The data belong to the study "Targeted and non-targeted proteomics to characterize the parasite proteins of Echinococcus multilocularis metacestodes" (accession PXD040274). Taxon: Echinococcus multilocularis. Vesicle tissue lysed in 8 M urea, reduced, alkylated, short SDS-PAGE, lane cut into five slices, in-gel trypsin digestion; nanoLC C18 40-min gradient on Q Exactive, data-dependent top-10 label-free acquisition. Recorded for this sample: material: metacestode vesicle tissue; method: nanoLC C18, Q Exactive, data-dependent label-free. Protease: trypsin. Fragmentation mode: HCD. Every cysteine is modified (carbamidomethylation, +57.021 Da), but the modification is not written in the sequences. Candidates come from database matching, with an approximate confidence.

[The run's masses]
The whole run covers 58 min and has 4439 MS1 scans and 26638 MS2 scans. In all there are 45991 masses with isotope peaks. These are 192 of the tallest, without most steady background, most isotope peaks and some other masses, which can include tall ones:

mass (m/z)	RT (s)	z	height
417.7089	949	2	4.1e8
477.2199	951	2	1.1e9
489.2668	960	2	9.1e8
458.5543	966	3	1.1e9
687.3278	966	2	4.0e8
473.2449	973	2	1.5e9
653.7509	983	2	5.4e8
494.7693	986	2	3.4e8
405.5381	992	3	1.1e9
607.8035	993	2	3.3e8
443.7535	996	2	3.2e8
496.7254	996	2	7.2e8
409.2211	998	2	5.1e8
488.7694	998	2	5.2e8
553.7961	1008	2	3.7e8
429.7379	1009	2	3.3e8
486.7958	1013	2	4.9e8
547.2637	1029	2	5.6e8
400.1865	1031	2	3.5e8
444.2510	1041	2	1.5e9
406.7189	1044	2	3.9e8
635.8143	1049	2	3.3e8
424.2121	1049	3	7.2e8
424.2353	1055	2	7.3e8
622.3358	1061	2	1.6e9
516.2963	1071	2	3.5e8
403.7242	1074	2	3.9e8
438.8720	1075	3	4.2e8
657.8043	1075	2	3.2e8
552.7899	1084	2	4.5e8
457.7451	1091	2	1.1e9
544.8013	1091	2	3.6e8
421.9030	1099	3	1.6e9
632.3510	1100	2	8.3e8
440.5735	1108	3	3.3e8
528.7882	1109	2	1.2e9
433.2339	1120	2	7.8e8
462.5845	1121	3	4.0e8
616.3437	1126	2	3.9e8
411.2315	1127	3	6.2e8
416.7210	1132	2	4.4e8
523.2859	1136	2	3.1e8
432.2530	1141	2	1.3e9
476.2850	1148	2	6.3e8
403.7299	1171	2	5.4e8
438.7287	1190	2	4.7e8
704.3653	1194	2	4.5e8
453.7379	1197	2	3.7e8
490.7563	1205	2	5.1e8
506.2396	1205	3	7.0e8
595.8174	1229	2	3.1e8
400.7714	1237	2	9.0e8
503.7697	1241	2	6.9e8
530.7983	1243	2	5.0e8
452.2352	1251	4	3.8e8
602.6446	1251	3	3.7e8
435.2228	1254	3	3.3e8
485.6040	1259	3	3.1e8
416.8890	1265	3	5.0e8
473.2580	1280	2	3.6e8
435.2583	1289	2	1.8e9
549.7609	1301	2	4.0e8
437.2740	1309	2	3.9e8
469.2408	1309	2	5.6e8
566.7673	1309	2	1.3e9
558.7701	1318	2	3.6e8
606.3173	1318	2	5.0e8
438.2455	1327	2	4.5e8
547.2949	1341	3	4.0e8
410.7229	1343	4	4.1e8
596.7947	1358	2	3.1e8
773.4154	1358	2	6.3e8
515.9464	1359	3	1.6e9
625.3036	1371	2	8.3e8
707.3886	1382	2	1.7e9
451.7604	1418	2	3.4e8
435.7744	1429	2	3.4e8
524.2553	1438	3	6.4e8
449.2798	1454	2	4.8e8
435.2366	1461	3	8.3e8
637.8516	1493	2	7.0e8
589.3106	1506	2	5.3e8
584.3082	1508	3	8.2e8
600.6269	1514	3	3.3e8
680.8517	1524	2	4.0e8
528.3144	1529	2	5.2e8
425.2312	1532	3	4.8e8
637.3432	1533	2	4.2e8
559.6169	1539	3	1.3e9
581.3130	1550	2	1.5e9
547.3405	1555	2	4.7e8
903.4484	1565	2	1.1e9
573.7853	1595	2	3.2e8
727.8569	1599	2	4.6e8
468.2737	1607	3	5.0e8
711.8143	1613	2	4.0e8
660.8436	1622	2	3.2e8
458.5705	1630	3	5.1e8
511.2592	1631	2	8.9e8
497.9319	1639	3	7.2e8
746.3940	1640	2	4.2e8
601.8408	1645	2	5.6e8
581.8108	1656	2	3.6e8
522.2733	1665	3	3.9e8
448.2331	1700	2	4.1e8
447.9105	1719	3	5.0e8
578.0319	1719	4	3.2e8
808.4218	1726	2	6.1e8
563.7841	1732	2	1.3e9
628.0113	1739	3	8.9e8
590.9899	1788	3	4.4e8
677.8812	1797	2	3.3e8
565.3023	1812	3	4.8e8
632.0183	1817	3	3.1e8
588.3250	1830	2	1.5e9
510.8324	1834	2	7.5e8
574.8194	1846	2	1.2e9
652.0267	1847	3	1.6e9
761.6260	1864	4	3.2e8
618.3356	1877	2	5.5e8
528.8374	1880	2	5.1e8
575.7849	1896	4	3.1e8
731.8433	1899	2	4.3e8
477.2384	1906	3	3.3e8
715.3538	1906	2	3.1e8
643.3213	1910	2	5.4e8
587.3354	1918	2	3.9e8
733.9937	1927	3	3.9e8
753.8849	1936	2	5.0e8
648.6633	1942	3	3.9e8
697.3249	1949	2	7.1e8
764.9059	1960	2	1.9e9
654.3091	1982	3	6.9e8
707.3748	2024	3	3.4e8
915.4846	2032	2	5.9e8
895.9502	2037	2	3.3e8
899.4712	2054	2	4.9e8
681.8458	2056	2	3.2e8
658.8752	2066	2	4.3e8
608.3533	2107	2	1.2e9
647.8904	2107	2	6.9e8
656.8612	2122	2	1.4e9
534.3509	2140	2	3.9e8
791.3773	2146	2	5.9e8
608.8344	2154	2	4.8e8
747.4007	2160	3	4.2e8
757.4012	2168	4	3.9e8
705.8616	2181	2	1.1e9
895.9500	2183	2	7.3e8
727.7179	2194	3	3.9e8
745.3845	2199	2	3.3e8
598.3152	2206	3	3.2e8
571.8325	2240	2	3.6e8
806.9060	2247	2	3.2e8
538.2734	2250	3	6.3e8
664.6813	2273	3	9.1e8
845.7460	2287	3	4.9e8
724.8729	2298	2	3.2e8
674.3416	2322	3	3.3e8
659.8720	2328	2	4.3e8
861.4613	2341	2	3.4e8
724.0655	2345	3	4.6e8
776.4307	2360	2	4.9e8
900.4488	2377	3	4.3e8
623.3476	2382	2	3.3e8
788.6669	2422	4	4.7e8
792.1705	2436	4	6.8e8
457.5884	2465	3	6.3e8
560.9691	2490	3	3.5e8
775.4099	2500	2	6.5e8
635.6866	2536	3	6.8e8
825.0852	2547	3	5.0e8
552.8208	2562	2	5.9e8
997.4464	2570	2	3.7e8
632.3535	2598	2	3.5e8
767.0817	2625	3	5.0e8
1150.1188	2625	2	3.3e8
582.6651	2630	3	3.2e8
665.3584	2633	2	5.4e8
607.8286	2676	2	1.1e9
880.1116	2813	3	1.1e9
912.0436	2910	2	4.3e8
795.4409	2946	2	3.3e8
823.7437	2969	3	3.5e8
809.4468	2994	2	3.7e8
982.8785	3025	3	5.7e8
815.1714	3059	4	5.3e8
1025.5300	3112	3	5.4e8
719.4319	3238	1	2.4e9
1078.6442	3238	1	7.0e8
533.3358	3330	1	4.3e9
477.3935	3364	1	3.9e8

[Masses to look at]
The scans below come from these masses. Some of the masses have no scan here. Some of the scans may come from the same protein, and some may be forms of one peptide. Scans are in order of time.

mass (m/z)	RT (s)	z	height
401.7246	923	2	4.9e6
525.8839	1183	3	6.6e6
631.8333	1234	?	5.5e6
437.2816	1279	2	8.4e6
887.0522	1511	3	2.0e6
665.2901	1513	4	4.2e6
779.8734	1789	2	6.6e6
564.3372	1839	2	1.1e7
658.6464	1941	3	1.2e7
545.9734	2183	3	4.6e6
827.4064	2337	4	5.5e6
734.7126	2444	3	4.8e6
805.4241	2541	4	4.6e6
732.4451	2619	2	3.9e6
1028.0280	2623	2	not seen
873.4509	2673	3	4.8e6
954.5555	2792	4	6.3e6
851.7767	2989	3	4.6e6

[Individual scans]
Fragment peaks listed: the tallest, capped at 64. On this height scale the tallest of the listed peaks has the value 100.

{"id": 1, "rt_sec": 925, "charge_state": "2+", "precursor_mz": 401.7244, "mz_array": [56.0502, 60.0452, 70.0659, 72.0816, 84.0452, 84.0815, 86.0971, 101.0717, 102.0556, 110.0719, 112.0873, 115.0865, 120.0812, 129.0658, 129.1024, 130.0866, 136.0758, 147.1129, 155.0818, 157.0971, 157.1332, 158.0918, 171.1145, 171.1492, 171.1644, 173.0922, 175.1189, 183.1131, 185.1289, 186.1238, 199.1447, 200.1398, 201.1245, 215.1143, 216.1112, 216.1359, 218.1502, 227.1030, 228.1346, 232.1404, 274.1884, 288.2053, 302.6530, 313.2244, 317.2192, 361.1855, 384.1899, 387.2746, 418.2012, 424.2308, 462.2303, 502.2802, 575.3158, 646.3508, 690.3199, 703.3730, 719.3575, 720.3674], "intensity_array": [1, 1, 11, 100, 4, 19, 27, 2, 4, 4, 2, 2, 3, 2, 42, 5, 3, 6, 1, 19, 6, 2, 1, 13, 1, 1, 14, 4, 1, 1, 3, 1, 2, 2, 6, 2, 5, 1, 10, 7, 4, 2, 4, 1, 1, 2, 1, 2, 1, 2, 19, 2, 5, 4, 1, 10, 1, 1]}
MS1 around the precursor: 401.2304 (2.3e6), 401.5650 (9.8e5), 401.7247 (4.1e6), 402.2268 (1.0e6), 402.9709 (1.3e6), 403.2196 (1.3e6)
Fragment ions: 175.1189 y1 +R | 232.1404 y2 +G | 361.1855 y3 +E | 462.2303 y4 +T | 575.3158 y5 +I | 646.3508 y6 +A | 703.3730 y7 +G | 157.0971 b2 +VG | 228.1346 b3 +A | 158.0918 y1-NH3 | 215.1143 y2-NH3 | 129.1024 a2 | 200.1398 a3 | 101.0717 int(GA-CO) | 129.0658 int(GA) | 157.1332 int(AI-CO) | 185.1289 int(AI) | 72.0816 immonium V | 84.0452 immonium E-H2O | 86.0971 immonium L/I | 102.0556 immonium E | 112.0873 immonium R-NH3
Call: VGAITEGR (secure)

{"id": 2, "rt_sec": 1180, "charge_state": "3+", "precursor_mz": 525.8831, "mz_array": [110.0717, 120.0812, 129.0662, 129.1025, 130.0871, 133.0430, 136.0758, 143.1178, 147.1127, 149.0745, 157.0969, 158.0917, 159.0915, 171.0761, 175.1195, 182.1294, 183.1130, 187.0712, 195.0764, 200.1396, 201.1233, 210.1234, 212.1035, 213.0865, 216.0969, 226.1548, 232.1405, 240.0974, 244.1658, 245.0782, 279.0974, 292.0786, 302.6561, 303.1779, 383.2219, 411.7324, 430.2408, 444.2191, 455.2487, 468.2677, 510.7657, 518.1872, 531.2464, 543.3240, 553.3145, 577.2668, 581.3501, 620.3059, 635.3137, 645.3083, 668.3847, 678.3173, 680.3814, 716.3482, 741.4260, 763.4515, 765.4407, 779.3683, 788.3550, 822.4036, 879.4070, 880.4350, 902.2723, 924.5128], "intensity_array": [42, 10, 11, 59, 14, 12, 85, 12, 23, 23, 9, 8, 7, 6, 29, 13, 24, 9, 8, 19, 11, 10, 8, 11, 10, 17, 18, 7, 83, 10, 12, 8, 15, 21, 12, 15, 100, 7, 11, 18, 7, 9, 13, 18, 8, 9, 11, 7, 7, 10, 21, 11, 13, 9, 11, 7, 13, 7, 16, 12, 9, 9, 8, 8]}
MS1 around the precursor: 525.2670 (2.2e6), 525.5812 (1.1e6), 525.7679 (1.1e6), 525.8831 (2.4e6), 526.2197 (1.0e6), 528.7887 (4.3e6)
Fragment ions: 175.1195 y1 +R | 232.1405 y2 +G | 430.2408 y4 +PT | 543.3240 y5 +I | 680.3814 y6 +H | 292.0786 b2 +MC | 158.0917 y1-NH3 | 110.0717 immonium H | 133.0430 immonium C(cam)
Call: MCECDAEHIPTGR (secure)

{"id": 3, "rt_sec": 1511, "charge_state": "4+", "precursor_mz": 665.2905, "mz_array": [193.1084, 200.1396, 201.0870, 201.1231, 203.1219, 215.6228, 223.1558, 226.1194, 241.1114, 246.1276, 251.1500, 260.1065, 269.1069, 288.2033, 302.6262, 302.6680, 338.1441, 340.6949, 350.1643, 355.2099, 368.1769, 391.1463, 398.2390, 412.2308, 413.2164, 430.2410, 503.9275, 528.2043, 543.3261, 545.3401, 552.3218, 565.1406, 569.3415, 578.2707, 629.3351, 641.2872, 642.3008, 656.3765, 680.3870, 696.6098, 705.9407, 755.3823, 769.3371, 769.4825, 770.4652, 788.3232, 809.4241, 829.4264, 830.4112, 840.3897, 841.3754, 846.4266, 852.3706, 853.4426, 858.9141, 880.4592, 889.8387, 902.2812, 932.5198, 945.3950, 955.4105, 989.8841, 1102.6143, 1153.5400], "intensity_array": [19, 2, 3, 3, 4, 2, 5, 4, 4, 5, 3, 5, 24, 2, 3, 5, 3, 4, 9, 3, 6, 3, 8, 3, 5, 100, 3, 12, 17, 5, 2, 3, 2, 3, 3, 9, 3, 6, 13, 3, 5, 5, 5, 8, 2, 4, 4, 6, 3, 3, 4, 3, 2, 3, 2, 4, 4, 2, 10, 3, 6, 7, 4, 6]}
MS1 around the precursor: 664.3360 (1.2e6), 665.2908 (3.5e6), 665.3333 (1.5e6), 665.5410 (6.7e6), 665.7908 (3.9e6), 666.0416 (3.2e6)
Compared with scan 2, this peptide measures about 1082.51 Da heavier. Shared peaks include that scan's y4, y5 and y6.
Fragment ions: 430.2410 y4 | 215.6228 y4^2 | 543.3261 y5 +I | 680.3870 y6 +H | 340.6949 y6^2 | 809.4241 y7 +E | 880.4592 y8 +A | 578.2707 y10^2 +CD | 788.3232 y13^2 +MCE | 852.3706 y14^2 +K | 945.3950 y16^2 +AD | 269.1069 b2 +HM | 368.1769 b3 +V | 528.2043 b4 +C | 641.2872 b5 +I | 769.3371 b6 +Q | 840.3897 b7 +A | 955.4105 b8 +D | 889.8387 b14^2 | 989.8841 b16^2 +AE | 705.9407 b17^3 +H | 412.2308 y4-H2O | 413.2164 y4-NH3 | 350.1643 b3-H2O | 241.1114 a2 | 201.0870 int(AE) | 223.1558 int(HI-CO) | 251.1500 int(HI) | 260.1065 int(VC) | 338.1441 int(AEH) | 391.1463 int(MVC) | 565.1406 int(CECD)
Call: HMVCIQADKMCECDAEHIPTGR (secure)

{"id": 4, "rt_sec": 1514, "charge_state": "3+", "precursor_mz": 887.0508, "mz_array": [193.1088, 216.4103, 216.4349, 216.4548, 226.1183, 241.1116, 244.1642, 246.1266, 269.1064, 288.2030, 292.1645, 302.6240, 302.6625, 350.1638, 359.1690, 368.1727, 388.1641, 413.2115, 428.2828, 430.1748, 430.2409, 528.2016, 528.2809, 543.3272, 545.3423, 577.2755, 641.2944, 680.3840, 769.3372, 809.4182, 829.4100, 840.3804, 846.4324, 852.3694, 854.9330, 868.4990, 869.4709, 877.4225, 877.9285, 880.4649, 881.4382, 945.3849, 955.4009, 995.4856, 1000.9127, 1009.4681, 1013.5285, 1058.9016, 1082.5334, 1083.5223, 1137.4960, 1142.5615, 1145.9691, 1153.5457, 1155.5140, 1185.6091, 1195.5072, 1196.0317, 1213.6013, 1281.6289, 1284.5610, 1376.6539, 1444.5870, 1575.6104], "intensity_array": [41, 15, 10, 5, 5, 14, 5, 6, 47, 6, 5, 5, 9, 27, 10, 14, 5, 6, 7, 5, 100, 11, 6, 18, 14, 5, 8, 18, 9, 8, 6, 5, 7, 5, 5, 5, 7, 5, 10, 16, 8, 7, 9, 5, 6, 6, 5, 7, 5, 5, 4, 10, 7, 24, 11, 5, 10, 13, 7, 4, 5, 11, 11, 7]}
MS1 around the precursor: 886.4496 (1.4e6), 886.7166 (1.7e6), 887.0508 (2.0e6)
Fragment ions: 430.2409 y4 | 543.3272 y5 +I | 680.3840 y6 +H | 809.4182 y7 +E | 880.4649 y8 +A | 995.4856 y9 +D | 1155.5140 y10 +C | 1284.5610 y11 +E | 1444.5870 y12 +C | 1575.6104 y13 +M | 852.3694 y14^2 +K | 945.3849 y16^2 +AD | 1145.9691 y19^2 +CIQ | 1195.5072 y20^2 +V | 269.1064 b2 +HM | 368.1727 b3 +V | 528.2016 b4 +C | 641.2944 b5 +I | 769.3372 b6 +Q | 840.3804 b7 +A | 955.4009 b8 +D | 1083.5223 b9 +K | 413.2115 y4-NH3 | 1137.4960 y10-H2O | 1000.9127 y17-NH3^2 | 350.1638 b3-H2O | 241.1116 a2
Call: HMVCIQADKMCECDAEHIPTGR as its M+1 isotope (secure)

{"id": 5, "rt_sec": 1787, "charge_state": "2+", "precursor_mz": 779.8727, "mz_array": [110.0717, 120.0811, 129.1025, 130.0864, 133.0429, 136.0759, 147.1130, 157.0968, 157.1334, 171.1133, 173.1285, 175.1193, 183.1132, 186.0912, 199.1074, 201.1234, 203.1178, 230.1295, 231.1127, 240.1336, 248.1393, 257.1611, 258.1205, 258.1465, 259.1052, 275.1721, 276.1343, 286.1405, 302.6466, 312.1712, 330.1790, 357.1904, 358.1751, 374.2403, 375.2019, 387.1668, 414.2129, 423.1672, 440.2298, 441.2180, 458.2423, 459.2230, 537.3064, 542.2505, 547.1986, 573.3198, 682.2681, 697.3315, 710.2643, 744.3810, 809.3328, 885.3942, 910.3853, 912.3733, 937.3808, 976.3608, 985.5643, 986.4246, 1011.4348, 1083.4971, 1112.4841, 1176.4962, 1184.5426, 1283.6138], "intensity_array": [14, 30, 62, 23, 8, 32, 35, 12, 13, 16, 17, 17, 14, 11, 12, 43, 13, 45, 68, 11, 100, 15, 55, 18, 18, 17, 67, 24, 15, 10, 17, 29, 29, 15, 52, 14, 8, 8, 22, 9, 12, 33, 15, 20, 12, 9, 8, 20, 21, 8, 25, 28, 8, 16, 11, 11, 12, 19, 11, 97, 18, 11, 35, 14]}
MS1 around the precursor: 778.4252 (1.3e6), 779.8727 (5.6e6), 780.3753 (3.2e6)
Fragment ions: 147.1130 y1 +K | 275.1721 y2 +Q | 374.2403 y3 +V | 537.3064 y4 +Y | 697.3315 y5 +C | 885.3942 y7 +GM | 1083.4971 y9 +PT | 542.2505 y9^2 | 1184.5426 y10 +T | 1283.6138 y11 +V | 276.1343 b2 +QF | 375.2019 b3 +V | 129.1025 y1-H2O | 130.0864 y1-NH3 | 257.1611 y2-H2O | 258.1465 y2-NH3 | 258.1205 b2-H2O | 259.1052 b2-NH3 | 357.1904 b3-H2O | 358.1751 b3-NH3 | 458.2423 b4-H2O | 459.2230 b4-NH3 | 248.1393 a2 | 171.1133 int(TP-CO) | 173.1285 int(VT-CO) | 183.1132 int(VT-H2O) | 199.1074 int(TP) | 201.1234 int(VT) | 387.1668 int(PTGM) | 423.1672 int(CYV) | 547.1986 int(PTGMC) | 710.2643 int(PTGMCY) | 120.0811 immonium F | 133.0429 immonium C(cam) | 136.0759 immonium Y
Call: QFVTPTGMCYVQK (secure)

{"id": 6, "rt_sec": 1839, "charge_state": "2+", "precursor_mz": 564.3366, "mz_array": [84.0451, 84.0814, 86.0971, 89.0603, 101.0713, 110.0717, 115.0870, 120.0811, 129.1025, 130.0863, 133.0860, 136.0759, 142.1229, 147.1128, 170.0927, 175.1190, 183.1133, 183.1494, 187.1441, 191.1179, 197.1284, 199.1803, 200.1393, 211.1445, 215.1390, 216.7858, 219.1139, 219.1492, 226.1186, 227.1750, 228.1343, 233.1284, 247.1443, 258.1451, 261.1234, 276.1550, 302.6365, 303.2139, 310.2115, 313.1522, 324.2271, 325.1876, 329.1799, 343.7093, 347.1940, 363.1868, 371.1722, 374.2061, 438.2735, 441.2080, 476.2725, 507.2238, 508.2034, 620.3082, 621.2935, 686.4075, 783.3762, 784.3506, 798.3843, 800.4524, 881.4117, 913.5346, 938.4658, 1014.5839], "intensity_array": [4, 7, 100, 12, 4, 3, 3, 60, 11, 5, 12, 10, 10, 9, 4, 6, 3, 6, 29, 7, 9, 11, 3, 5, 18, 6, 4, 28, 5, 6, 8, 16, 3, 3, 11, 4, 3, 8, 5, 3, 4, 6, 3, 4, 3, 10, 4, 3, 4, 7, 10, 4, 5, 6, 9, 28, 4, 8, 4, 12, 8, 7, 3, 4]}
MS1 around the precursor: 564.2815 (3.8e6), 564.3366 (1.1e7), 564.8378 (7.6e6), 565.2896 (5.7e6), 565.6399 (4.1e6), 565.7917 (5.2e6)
Fragment ions: 147.1128 y1 +K | 276.1550 y2 +E | 363.1868 y3 +S | 476.2725 y4 +L | 686.4075 y6 +PI | 343.7093 y6^2 | 800.4524 y7 +N | 913.5346 y8 +I | 1014.5839 y9 +T | 215.1390 b2 +IT | 129.1025 y1-H2O | 130.0863 y1-NH3 | 258.1451 y2-H2O | 197.1284 b2-H2O | 310.2115 b3-H2O | 187.1441 a2 | 183.1494 int(PI-CO) | 199.1803 int(IL-CO) | 200.1393 int(IN-CO) | 211.1445 int(PI) | 227.1750 int(IL) | 228.1343 int(IN) | 324.2271 int(PIL) | 325.1876 int(INP) | 329.1799 int(TIN) | 438.2735 int(INPI) | 84.0451 immonium E-H2O | 84.0814 immonium K-NH3 | 86.0971 immonium L/I
Call: ITINPILSEK (secure)

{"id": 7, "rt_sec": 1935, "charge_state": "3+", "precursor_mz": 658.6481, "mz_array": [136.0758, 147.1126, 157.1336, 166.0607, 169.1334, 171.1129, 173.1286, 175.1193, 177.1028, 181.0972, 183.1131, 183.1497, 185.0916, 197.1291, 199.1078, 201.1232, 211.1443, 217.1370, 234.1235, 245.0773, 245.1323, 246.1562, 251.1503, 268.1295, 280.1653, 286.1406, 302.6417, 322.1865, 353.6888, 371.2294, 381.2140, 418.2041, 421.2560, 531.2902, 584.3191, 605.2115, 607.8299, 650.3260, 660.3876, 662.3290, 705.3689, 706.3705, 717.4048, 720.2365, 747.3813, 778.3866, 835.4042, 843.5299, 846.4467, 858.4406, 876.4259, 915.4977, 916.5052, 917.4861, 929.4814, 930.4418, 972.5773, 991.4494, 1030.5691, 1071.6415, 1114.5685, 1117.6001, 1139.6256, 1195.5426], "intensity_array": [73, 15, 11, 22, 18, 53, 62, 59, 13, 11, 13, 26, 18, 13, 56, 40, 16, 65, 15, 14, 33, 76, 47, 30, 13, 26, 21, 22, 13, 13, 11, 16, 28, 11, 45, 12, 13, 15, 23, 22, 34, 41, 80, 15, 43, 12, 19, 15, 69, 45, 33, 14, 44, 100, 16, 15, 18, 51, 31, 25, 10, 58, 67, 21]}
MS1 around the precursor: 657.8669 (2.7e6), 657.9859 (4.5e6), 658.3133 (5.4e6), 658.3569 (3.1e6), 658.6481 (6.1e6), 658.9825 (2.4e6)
Fragment ions: 175.1193 y1 +R | 322.1865 y2 +F | 421.2560 y3 +V | 584.3191 y4 +Y | 747.3813 y5 +Y | 876.4259 y6 +E | 991.4494 y7 +D | 1195.5426 y9 +GF | 251.1503 b2 +IH | 650.3260 b6 | 778.3866 b7 +Q | 835.4042 b8 +G | 418.2041 b8^2 | 136.0758 immonium Y
Call: IHPSSQQGFDEYYVFR as its M+1 isotope (secure)

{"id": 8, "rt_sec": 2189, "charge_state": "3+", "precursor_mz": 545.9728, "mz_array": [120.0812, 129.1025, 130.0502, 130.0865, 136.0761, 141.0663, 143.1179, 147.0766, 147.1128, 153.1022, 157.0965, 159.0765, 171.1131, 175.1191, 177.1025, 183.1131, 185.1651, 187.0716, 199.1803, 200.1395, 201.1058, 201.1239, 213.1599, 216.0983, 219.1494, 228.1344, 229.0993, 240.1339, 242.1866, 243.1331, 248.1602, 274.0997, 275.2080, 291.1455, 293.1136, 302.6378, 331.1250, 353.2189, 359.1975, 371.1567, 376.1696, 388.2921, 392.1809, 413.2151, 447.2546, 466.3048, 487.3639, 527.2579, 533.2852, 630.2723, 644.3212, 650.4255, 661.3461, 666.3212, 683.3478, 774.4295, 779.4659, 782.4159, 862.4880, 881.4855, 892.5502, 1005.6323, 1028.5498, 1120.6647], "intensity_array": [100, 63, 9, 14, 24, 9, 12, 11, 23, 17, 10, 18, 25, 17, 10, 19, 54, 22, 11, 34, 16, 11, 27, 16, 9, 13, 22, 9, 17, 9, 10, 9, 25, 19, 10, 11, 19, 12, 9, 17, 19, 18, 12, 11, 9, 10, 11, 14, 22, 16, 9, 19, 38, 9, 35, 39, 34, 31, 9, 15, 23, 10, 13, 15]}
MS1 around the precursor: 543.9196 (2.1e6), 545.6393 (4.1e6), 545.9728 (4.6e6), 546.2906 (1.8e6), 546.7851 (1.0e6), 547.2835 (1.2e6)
Fragment ions: 147.1128 y1 +K | 275.2080 y2 +K | 388.2921 y3 +I | 487.3639 y4 +V | 650.4255 y5 +Y | 779.4659 y6 +E | 892.5502 y7 +I | 1005.6323 y8 +L | 1120.6647 y9 +D | 171.1131 b2 +LG | 630.2723 b6 | 129.1025 y1-H2O | 130.0865 y1-NH3 | 153.1022 b2-H2O | 143.1179 a2 | 331.1250 int(SQD) | 392.1809 int(EYV) | 136.0761 immonium Y
Call: LGESQDLIEYVIKK as its M+1 isotope (secure)

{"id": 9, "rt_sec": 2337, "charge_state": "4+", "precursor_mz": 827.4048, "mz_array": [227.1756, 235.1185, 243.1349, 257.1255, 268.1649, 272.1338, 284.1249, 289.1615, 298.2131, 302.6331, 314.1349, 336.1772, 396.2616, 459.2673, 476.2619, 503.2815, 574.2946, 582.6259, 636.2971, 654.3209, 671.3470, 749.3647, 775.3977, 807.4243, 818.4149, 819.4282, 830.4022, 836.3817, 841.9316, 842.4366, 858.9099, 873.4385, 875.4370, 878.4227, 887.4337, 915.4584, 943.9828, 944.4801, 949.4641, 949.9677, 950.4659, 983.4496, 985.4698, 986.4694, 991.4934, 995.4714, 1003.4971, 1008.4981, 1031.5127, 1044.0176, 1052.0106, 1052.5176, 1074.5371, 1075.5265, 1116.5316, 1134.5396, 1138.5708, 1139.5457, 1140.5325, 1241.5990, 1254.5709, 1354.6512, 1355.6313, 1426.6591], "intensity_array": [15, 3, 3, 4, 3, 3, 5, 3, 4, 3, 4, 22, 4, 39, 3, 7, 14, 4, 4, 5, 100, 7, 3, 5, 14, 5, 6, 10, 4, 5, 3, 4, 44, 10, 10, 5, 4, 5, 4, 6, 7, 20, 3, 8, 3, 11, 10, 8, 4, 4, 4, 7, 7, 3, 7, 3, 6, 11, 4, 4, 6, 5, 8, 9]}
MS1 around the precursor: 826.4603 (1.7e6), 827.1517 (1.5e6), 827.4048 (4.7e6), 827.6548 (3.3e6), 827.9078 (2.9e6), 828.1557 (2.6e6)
Fragment ions: 289.1615 y2 +NR | 459.2673 y4 +AV | 574.2946 y5 +D | 671.3470 y6 +P | 336.1772 y6^2 | 818.4149 y7 +F | 875.4370 y8 +G | 1003.4971 y9 +Q | 1074.5371 y10 +A | 314.1349 b3 +TDP | 1354.6512 b12 | 830.4022 b15^2 +PHA | 858.9099 b16^2 +G | 915.4584 b17^2 +L | 995.4714 b18^2 +C | 1052.0106 b19^2 +L | 1116.5316 b20^2 +E | 272.1338 y2-NH3 | 654.3209 y6-NH3 | 986.4694 y9-NH3 | 235.1185 int(PH) | 243.1349 int(LE) | 257.1255 int(AQG) | 268.1649 int(PLG) | 284.1249 int(PDA) | 396.2616 int(PLGK) | 476.2619 int(PHAGL) | 1052.5176 b19^2 iso1
Call: TDPLGKDTYSYLPHAGLCLEAQGFPDAVNR as its M+1 isotope (secure)

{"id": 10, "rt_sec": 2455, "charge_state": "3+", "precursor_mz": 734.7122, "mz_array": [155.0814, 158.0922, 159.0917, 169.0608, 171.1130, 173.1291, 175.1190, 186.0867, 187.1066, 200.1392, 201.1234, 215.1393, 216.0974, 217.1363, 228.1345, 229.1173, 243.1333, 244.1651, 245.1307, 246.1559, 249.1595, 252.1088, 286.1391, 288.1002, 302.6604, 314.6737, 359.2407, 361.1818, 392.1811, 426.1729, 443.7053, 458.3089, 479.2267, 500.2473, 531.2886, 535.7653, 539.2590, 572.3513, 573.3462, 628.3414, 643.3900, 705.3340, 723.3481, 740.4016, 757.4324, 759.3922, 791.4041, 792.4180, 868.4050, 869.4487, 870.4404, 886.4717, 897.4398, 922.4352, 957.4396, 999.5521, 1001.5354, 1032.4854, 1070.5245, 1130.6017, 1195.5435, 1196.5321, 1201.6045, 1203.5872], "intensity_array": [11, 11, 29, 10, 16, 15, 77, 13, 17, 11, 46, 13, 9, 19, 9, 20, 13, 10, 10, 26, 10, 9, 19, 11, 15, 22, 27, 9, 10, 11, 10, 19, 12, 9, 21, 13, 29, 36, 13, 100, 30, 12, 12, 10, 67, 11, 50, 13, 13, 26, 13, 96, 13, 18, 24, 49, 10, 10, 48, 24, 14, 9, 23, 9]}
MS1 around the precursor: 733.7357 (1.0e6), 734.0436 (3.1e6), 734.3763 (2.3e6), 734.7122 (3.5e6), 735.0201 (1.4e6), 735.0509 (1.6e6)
Fragment ions: no assignments
Call: no confident match

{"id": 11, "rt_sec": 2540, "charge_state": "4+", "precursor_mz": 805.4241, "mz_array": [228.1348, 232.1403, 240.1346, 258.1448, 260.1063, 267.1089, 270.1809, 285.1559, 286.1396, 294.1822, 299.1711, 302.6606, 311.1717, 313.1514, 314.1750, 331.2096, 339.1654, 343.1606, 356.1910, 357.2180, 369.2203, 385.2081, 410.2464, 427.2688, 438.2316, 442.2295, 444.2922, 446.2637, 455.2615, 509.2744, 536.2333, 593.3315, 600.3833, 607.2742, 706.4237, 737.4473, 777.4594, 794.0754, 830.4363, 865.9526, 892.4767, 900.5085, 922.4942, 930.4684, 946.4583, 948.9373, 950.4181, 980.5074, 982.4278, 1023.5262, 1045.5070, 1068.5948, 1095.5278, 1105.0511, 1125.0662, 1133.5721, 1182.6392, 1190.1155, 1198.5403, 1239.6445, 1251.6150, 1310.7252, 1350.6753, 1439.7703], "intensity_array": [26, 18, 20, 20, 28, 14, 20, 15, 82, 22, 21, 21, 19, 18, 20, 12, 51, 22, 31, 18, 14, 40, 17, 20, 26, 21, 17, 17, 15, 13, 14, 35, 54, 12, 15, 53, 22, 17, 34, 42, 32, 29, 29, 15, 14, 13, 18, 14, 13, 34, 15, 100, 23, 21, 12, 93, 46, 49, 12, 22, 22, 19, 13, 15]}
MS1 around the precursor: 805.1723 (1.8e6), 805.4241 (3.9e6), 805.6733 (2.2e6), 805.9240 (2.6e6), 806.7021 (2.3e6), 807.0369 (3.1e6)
Fragment ions: 232.1403 y2 +GR | 331.2096 y3 +V | 444.2922 y4 +I | 600.3833 y6 +GV | 737.4473 y7 +H | 369.2203 y7^2 | 900.5085 y8 +Y | 1068.5948 y10 +PA | 1182.6392 y11 +N | 1310.7252 y12 +K | 1439.7703 y13 +E | 830.4363 y15^2 +GY | 865.9526 y16^2 +A | 922.4942 y17^2 +I | 1023.5262 y19^2 +SD | 1105.0511 y20^2 +Y | 1133.5721 y21^2 +G | 1190.1155 y22^2 +L | 1239.6445 y23^2 +V | 299.1711 b3 +ANL | 356.1910 b4 +G | 455.2615 b5 +V | 427.2688 y4-NH3 | 1125.0662 y21-NH3^2 | 339.1654 b4-NH3 | 438.2316 b5-NH3 | 509.2744 b6-NH3 | 228.1348 int(NL) | 240.1346 int(EK-H2O) | 258.1448 int(EK) | 270.1809 int(LGV) | 285.1559 int(NLG) | 286.1396 int(VAD) | 343.1606 int(GVAD) | 385.2081 int(VADV)
Call: ANLGVADVVLGYSDIAGYEKNPAYHGVIVGR as its M+1 isotope (secure)

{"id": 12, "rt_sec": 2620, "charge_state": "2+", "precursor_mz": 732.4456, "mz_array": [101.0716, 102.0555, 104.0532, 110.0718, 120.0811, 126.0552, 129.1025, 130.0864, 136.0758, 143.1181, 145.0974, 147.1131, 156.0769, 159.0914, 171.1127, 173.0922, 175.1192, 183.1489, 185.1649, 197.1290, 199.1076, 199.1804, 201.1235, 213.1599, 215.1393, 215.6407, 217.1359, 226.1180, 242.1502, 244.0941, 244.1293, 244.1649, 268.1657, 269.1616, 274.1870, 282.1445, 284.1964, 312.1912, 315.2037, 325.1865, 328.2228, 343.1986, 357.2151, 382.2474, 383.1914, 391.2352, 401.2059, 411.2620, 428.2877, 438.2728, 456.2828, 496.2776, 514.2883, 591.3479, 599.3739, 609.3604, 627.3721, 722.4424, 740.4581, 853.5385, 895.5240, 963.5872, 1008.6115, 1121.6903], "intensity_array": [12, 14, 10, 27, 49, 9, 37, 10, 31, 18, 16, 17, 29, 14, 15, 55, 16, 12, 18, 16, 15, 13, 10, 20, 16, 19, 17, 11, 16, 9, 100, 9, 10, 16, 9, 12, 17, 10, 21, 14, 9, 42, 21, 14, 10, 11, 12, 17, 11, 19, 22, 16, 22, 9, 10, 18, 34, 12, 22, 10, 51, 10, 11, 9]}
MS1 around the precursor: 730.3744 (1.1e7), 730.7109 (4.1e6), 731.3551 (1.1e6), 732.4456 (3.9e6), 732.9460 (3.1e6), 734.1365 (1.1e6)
Fragment ions: 156.0769 y1 +H | 269.1616 y2 +L | 382.2474 y3 +L | 895.5240 y8 | 1008.6115 y9 +L | 1121.6903 y10 +L | 173.0922 b2 +TA | 244.1293 b3 +A | 343.1986 b4 +V | 456.2828 b5 +L | 226.1180 b3-H2O | 325.1865 b4-H2O | 438.2728 b5-H2O | 145.0974 a2 | 315.2037 a4 | 428.2877 a5 | 242.1502 int(AAV) | 284.1964 int(AVL) | 312.1912 int(LPT) | 328.2228 int(TLL) | 401.2059 int(PTTT) | 514.2883 int(PTTTL) | 627.3721 int(PTTTLL) | 110.0718 immonium H
Call: TAAVLLPTTTLLLH (secure)

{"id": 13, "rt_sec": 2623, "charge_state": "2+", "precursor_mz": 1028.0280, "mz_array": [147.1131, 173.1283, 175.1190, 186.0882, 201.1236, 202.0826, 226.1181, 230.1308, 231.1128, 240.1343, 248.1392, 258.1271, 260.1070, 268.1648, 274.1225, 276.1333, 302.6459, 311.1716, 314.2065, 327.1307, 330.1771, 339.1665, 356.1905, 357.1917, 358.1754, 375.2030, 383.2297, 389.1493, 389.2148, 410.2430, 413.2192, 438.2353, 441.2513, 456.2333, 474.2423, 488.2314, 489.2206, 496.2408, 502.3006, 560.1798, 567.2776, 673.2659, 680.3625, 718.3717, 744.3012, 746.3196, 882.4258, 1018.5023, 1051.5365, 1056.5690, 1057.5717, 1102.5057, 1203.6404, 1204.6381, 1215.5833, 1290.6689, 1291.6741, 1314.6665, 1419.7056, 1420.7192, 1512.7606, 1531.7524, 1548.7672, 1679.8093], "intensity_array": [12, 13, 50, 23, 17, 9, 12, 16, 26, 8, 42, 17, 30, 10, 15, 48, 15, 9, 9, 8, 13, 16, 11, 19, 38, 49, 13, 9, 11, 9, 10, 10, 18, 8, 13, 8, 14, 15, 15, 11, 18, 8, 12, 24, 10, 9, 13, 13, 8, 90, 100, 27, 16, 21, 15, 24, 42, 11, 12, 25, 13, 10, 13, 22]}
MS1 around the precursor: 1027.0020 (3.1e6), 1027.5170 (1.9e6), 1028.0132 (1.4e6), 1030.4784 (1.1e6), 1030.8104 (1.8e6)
Fragment ions: 147.1131 y1 +K | 496.2408 y4 +GYE | 567.2776 y5 +A | 680.3625 y6 +I | 882.4258 y8 +SD | 1102.5057 y10 +GY | 1215.5833 y11 +L | 1314.6665 y12 +V | 186.0882 b2 +AN | 356.1905 b4 +LG | 339.1665 b4-NH3 | 438.2353 b5-NH3
Call: ANLGVADVVLGYSDIAGYEK as its M+1 isotope (secure)

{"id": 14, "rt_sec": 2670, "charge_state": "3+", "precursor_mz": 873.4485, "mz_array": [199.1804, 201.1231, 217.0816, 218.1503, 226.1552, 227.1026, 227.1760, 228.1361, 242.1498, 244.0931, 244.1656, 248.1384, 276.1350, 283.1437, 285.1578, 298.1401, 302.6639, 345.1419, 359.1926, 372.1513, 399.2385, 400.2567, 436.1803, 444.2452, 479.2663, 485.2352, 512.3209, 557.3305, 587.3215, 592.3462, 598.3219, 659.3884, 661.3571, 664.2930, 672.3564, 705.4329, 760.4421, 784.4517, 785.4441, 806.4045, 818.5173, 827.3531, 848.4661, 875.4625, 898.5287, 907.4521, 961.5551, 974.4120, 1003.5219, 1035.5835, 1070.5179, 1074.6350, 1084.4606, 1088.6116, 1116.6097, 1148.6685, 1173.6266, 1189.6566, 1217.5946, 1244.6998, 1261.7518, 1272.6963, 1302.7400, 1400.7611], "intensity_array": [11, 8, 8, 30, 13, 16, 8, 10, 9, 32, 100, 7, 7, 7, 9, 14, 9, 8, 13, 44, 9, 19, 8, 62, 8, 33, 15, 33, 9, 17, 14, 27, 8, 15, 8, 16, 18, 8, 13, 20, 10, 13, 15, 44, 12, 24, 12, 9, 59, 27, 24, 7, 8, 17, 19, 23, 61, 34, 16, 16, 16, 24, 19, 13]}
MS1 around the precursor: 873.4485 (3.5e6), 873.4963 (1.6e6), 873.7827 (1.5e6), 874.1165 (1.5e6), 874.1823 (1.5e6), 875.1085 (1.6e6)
Fragment ions: 244.1656 y2 +PK | 359.1926 y3 +D | 806.4045 y7 | 907.4521 y8 +T | 1070.5179 y9 +Y | 1217.5946 y10 +F | 399.2385 b3 +RLE | 512.3209 b4 +L | 659.3884 b5 +F | 760.4421 b6 +T | 875.4625 b7 +D | 1003.5219 b8 +Q | 1116.6097 b9 +L | 1173.6266 b10 +G | 587.3215 b10^2 | 1272.6963 b11 +V | 1400.7611 b12 +Q | 226.1552 y2-H2O | 1088.6116 a9 | 1244.6998 a11 | 285.1578 int(GVQ) | 345.1419 int(TDQ) | 436.1803 int(YTGN)
Call: RLELFTDQLGVQFYTGNYLDPK as its M+1 isotope (secure)

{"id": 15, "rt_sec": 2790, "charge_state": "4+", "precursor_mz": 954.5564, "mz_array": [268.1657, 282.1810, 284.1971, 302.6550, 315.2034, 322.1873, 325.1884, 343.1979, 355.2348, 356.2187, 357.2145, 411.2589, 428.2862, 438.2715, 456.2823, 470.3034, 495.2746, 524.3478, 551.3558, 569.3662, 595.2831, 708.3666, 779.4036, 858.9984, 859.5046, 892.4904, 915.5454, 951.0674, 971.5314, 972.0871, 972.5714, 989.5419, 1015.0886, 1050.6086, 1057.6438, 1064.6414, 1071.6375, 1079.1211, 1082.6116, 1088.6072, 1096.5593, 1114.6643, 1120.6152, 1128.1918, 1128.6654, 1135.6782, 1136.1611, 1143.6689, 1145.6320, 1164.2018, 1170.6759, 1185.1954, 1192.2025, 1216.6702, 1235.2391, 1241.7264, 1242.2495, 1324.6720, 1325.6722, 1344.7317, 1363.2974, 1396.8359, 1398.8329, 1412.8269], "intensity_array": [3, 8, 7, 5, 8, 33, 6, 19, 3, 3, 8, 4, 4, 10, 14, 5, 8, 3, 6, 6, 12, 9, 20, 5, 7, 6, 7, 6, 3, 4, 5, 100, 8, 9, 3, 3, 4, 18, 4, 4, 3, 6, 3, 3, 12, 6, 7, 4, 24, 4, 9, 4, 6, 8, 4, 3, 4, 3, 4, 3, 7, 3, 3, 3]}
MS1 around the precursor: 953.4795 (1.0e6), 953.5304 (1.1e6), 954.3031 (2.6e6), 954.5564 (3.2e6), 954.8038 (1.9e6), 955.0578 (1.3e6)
Fragment ions: 322.1873 y2 +FR | 595.2831 y5 +GTD | 708.3666 y6 +L | 779.4036 y7 +A | 892.4904 y8 +I | 989.5419 y9 +P | 495.2746 y9^2 | 1088.6072 y10 +V | 1145.6320 y11 +G | 1216.6702 y12 +A | 1344.7317 y13 +Q | 343.1979 b4 | 456.2823 b5 +L | 569.3662 b6 +L | 1235.2391 b24^2 | 1363.2974 b27^2 +QAG | 1412.8269 b28^2 +V | 971.5314 y9-H2O | 325.1884 b4-H2O | 438.2715 b5-H2O | 551.3558 b6-H2O | 1064.6414 b11-H2O | 315.2034 a4 | 428.2862 a5 | 282.1810 int(PAI) | 284.1971 int(AVL) | 355.2348 int(AAVL)
Call: TAAVLLPTTTLLLHHRPPPAIAIAQAGVPIALGTDFR as its M+2 isotope (probable)

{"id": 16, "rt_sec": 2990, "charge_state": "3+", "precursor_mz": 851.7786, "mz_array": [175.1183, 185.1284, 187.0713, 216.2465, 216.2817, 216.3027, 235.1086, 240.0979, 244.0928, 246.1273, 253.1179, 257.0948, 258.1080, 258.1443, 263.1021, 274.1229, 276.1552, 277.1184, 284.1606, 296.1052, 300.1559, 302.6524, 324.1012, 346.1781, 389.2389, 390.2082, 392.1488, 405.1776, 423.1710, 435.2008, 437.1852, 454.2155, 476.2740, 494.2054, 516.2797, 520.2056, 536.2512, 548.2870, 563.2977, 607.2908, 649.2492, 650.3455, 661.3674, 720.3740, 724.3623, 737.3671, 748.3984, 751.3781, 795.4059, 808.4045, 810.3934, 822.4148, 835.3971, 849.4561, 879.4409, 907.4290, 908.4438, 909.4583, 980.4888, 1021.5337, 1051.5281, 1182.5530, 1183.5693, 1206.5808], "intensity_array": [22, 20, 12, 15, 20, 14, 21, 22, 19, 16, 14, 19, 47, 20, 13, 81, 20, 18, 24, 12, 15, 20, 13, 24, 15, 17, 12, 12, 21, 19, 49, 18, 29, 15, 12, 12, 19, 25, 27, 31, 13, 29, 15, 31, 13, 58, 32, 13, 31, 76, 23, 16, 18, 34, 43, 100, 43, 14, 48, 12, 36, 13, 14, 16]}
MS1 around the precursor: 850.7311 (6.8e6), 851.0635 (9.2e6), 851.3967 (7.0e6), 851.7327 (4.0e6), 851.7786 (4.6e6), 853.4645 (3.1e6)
Fragment ions: 175.1183 y1 +R | 390.2082 y4 +TGG | 253.1179 y5^2 +D | 907.4290 y9 | 454.2155 y9^2 | 1206.5808 y11 +WI | 724.3623 y13^2 +QL | 284.1606 b3-H2O
Call: STILSYGAAIQQLWIPGFTDTGGR as its M+1 isotope (uncertain)

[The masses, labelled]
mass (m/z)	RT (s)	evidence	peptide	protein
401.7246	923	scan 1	VGAITEGR	Probable imidazolonepropionase (A0A068YKP8)
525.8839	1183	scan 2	MCECDAEHIPTGR	Aldose 1-epimerase (A0A068YFD3)
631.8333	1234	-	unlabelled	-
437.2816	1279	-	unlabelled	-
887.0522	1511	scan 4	HMVCIQADKMCECDAEHIPTGR as its M+1 isotope	Aldose 1-epimerase (A0A068YFD3)
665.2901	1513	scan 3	HMVCIQADKMCECDAEHIPTGR	Aldose 1-epimerase (A0A068YFD3)
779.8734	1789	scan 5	QFVTPTGMCYVQK	Aldose 1-epimerase (A0A068YFD3)
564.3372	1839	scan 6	ITINPILSEK	Aldose 1-epimerase (A0A068YFD3)
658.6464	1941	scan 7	IHPSSQQGFDEYYVFR as its M+1 isotope	Aldose 1-epimerase (A0A068YFD3)
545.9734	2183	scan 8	LGESQDLIEYVIKK as its M+1 isotope	Probable imidazolonepropionase (A0A068YKP8)
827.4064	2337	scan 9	TDPLGKDTYSYLPHAGLCLEAQGFPDAVNR as its M+1 isotope	Aldose 1-epimerase (A0A068YFD3)
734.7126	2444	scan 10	unlabelled	-
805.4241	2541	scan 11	ANLGVADVVLGYSDIAGYEKNPAYHGVIVGR as its M+1 isotope	Aldose 1-epimerase (A0A068YFD3)
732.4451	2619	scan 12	TAAVLLPTTTLLLH	Probable imidazolonepropionase (A0A068YKP8)
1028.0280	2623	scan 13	ANLGVADVVLGYSDIAGYEK as its M+1 isotope	Aldose 1-epimerase (A0A068YFD3)
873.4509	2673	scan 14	RLELFTDQLGVQFYTGNYLDPK as its M+1 isotope	Aldose 1-epimerase (A0A068YFD3)
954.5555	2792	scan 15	TAAVLLPTTTLLLHHRPPPAIAIAQAGVPIALGTDFR as its M+2 isotope	Probable imidazolonepropionase (A0A068YKP8)
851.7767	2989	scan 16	STILSYGAAIQQLWIPGFTDTGGR as its M+1 isotope (uncertain)	Aldose 1-epimerase (A0A068YFD3), if the peptide is right

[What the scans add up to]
- Scans 1, 8, 12 and 15: 4 peptides of Probable imidazolonepropionase (EmuJ_001045500, A0A068YKP8). These scans cover residues 308-344, 388-395 and 414-427 of its 441 residues.
- Scans 2, 3, 4, 5, 6, 7, 9, 11, 13 and 14: 9 peptides of Aldose 1-epimerase (EmuJ_000854000, A0A068YFD3). These scans cover residues 16-25, 66-96, 228-249, 274-289, 308-359 and 365-377 of its 404 residues. Scan 16 may belong here too.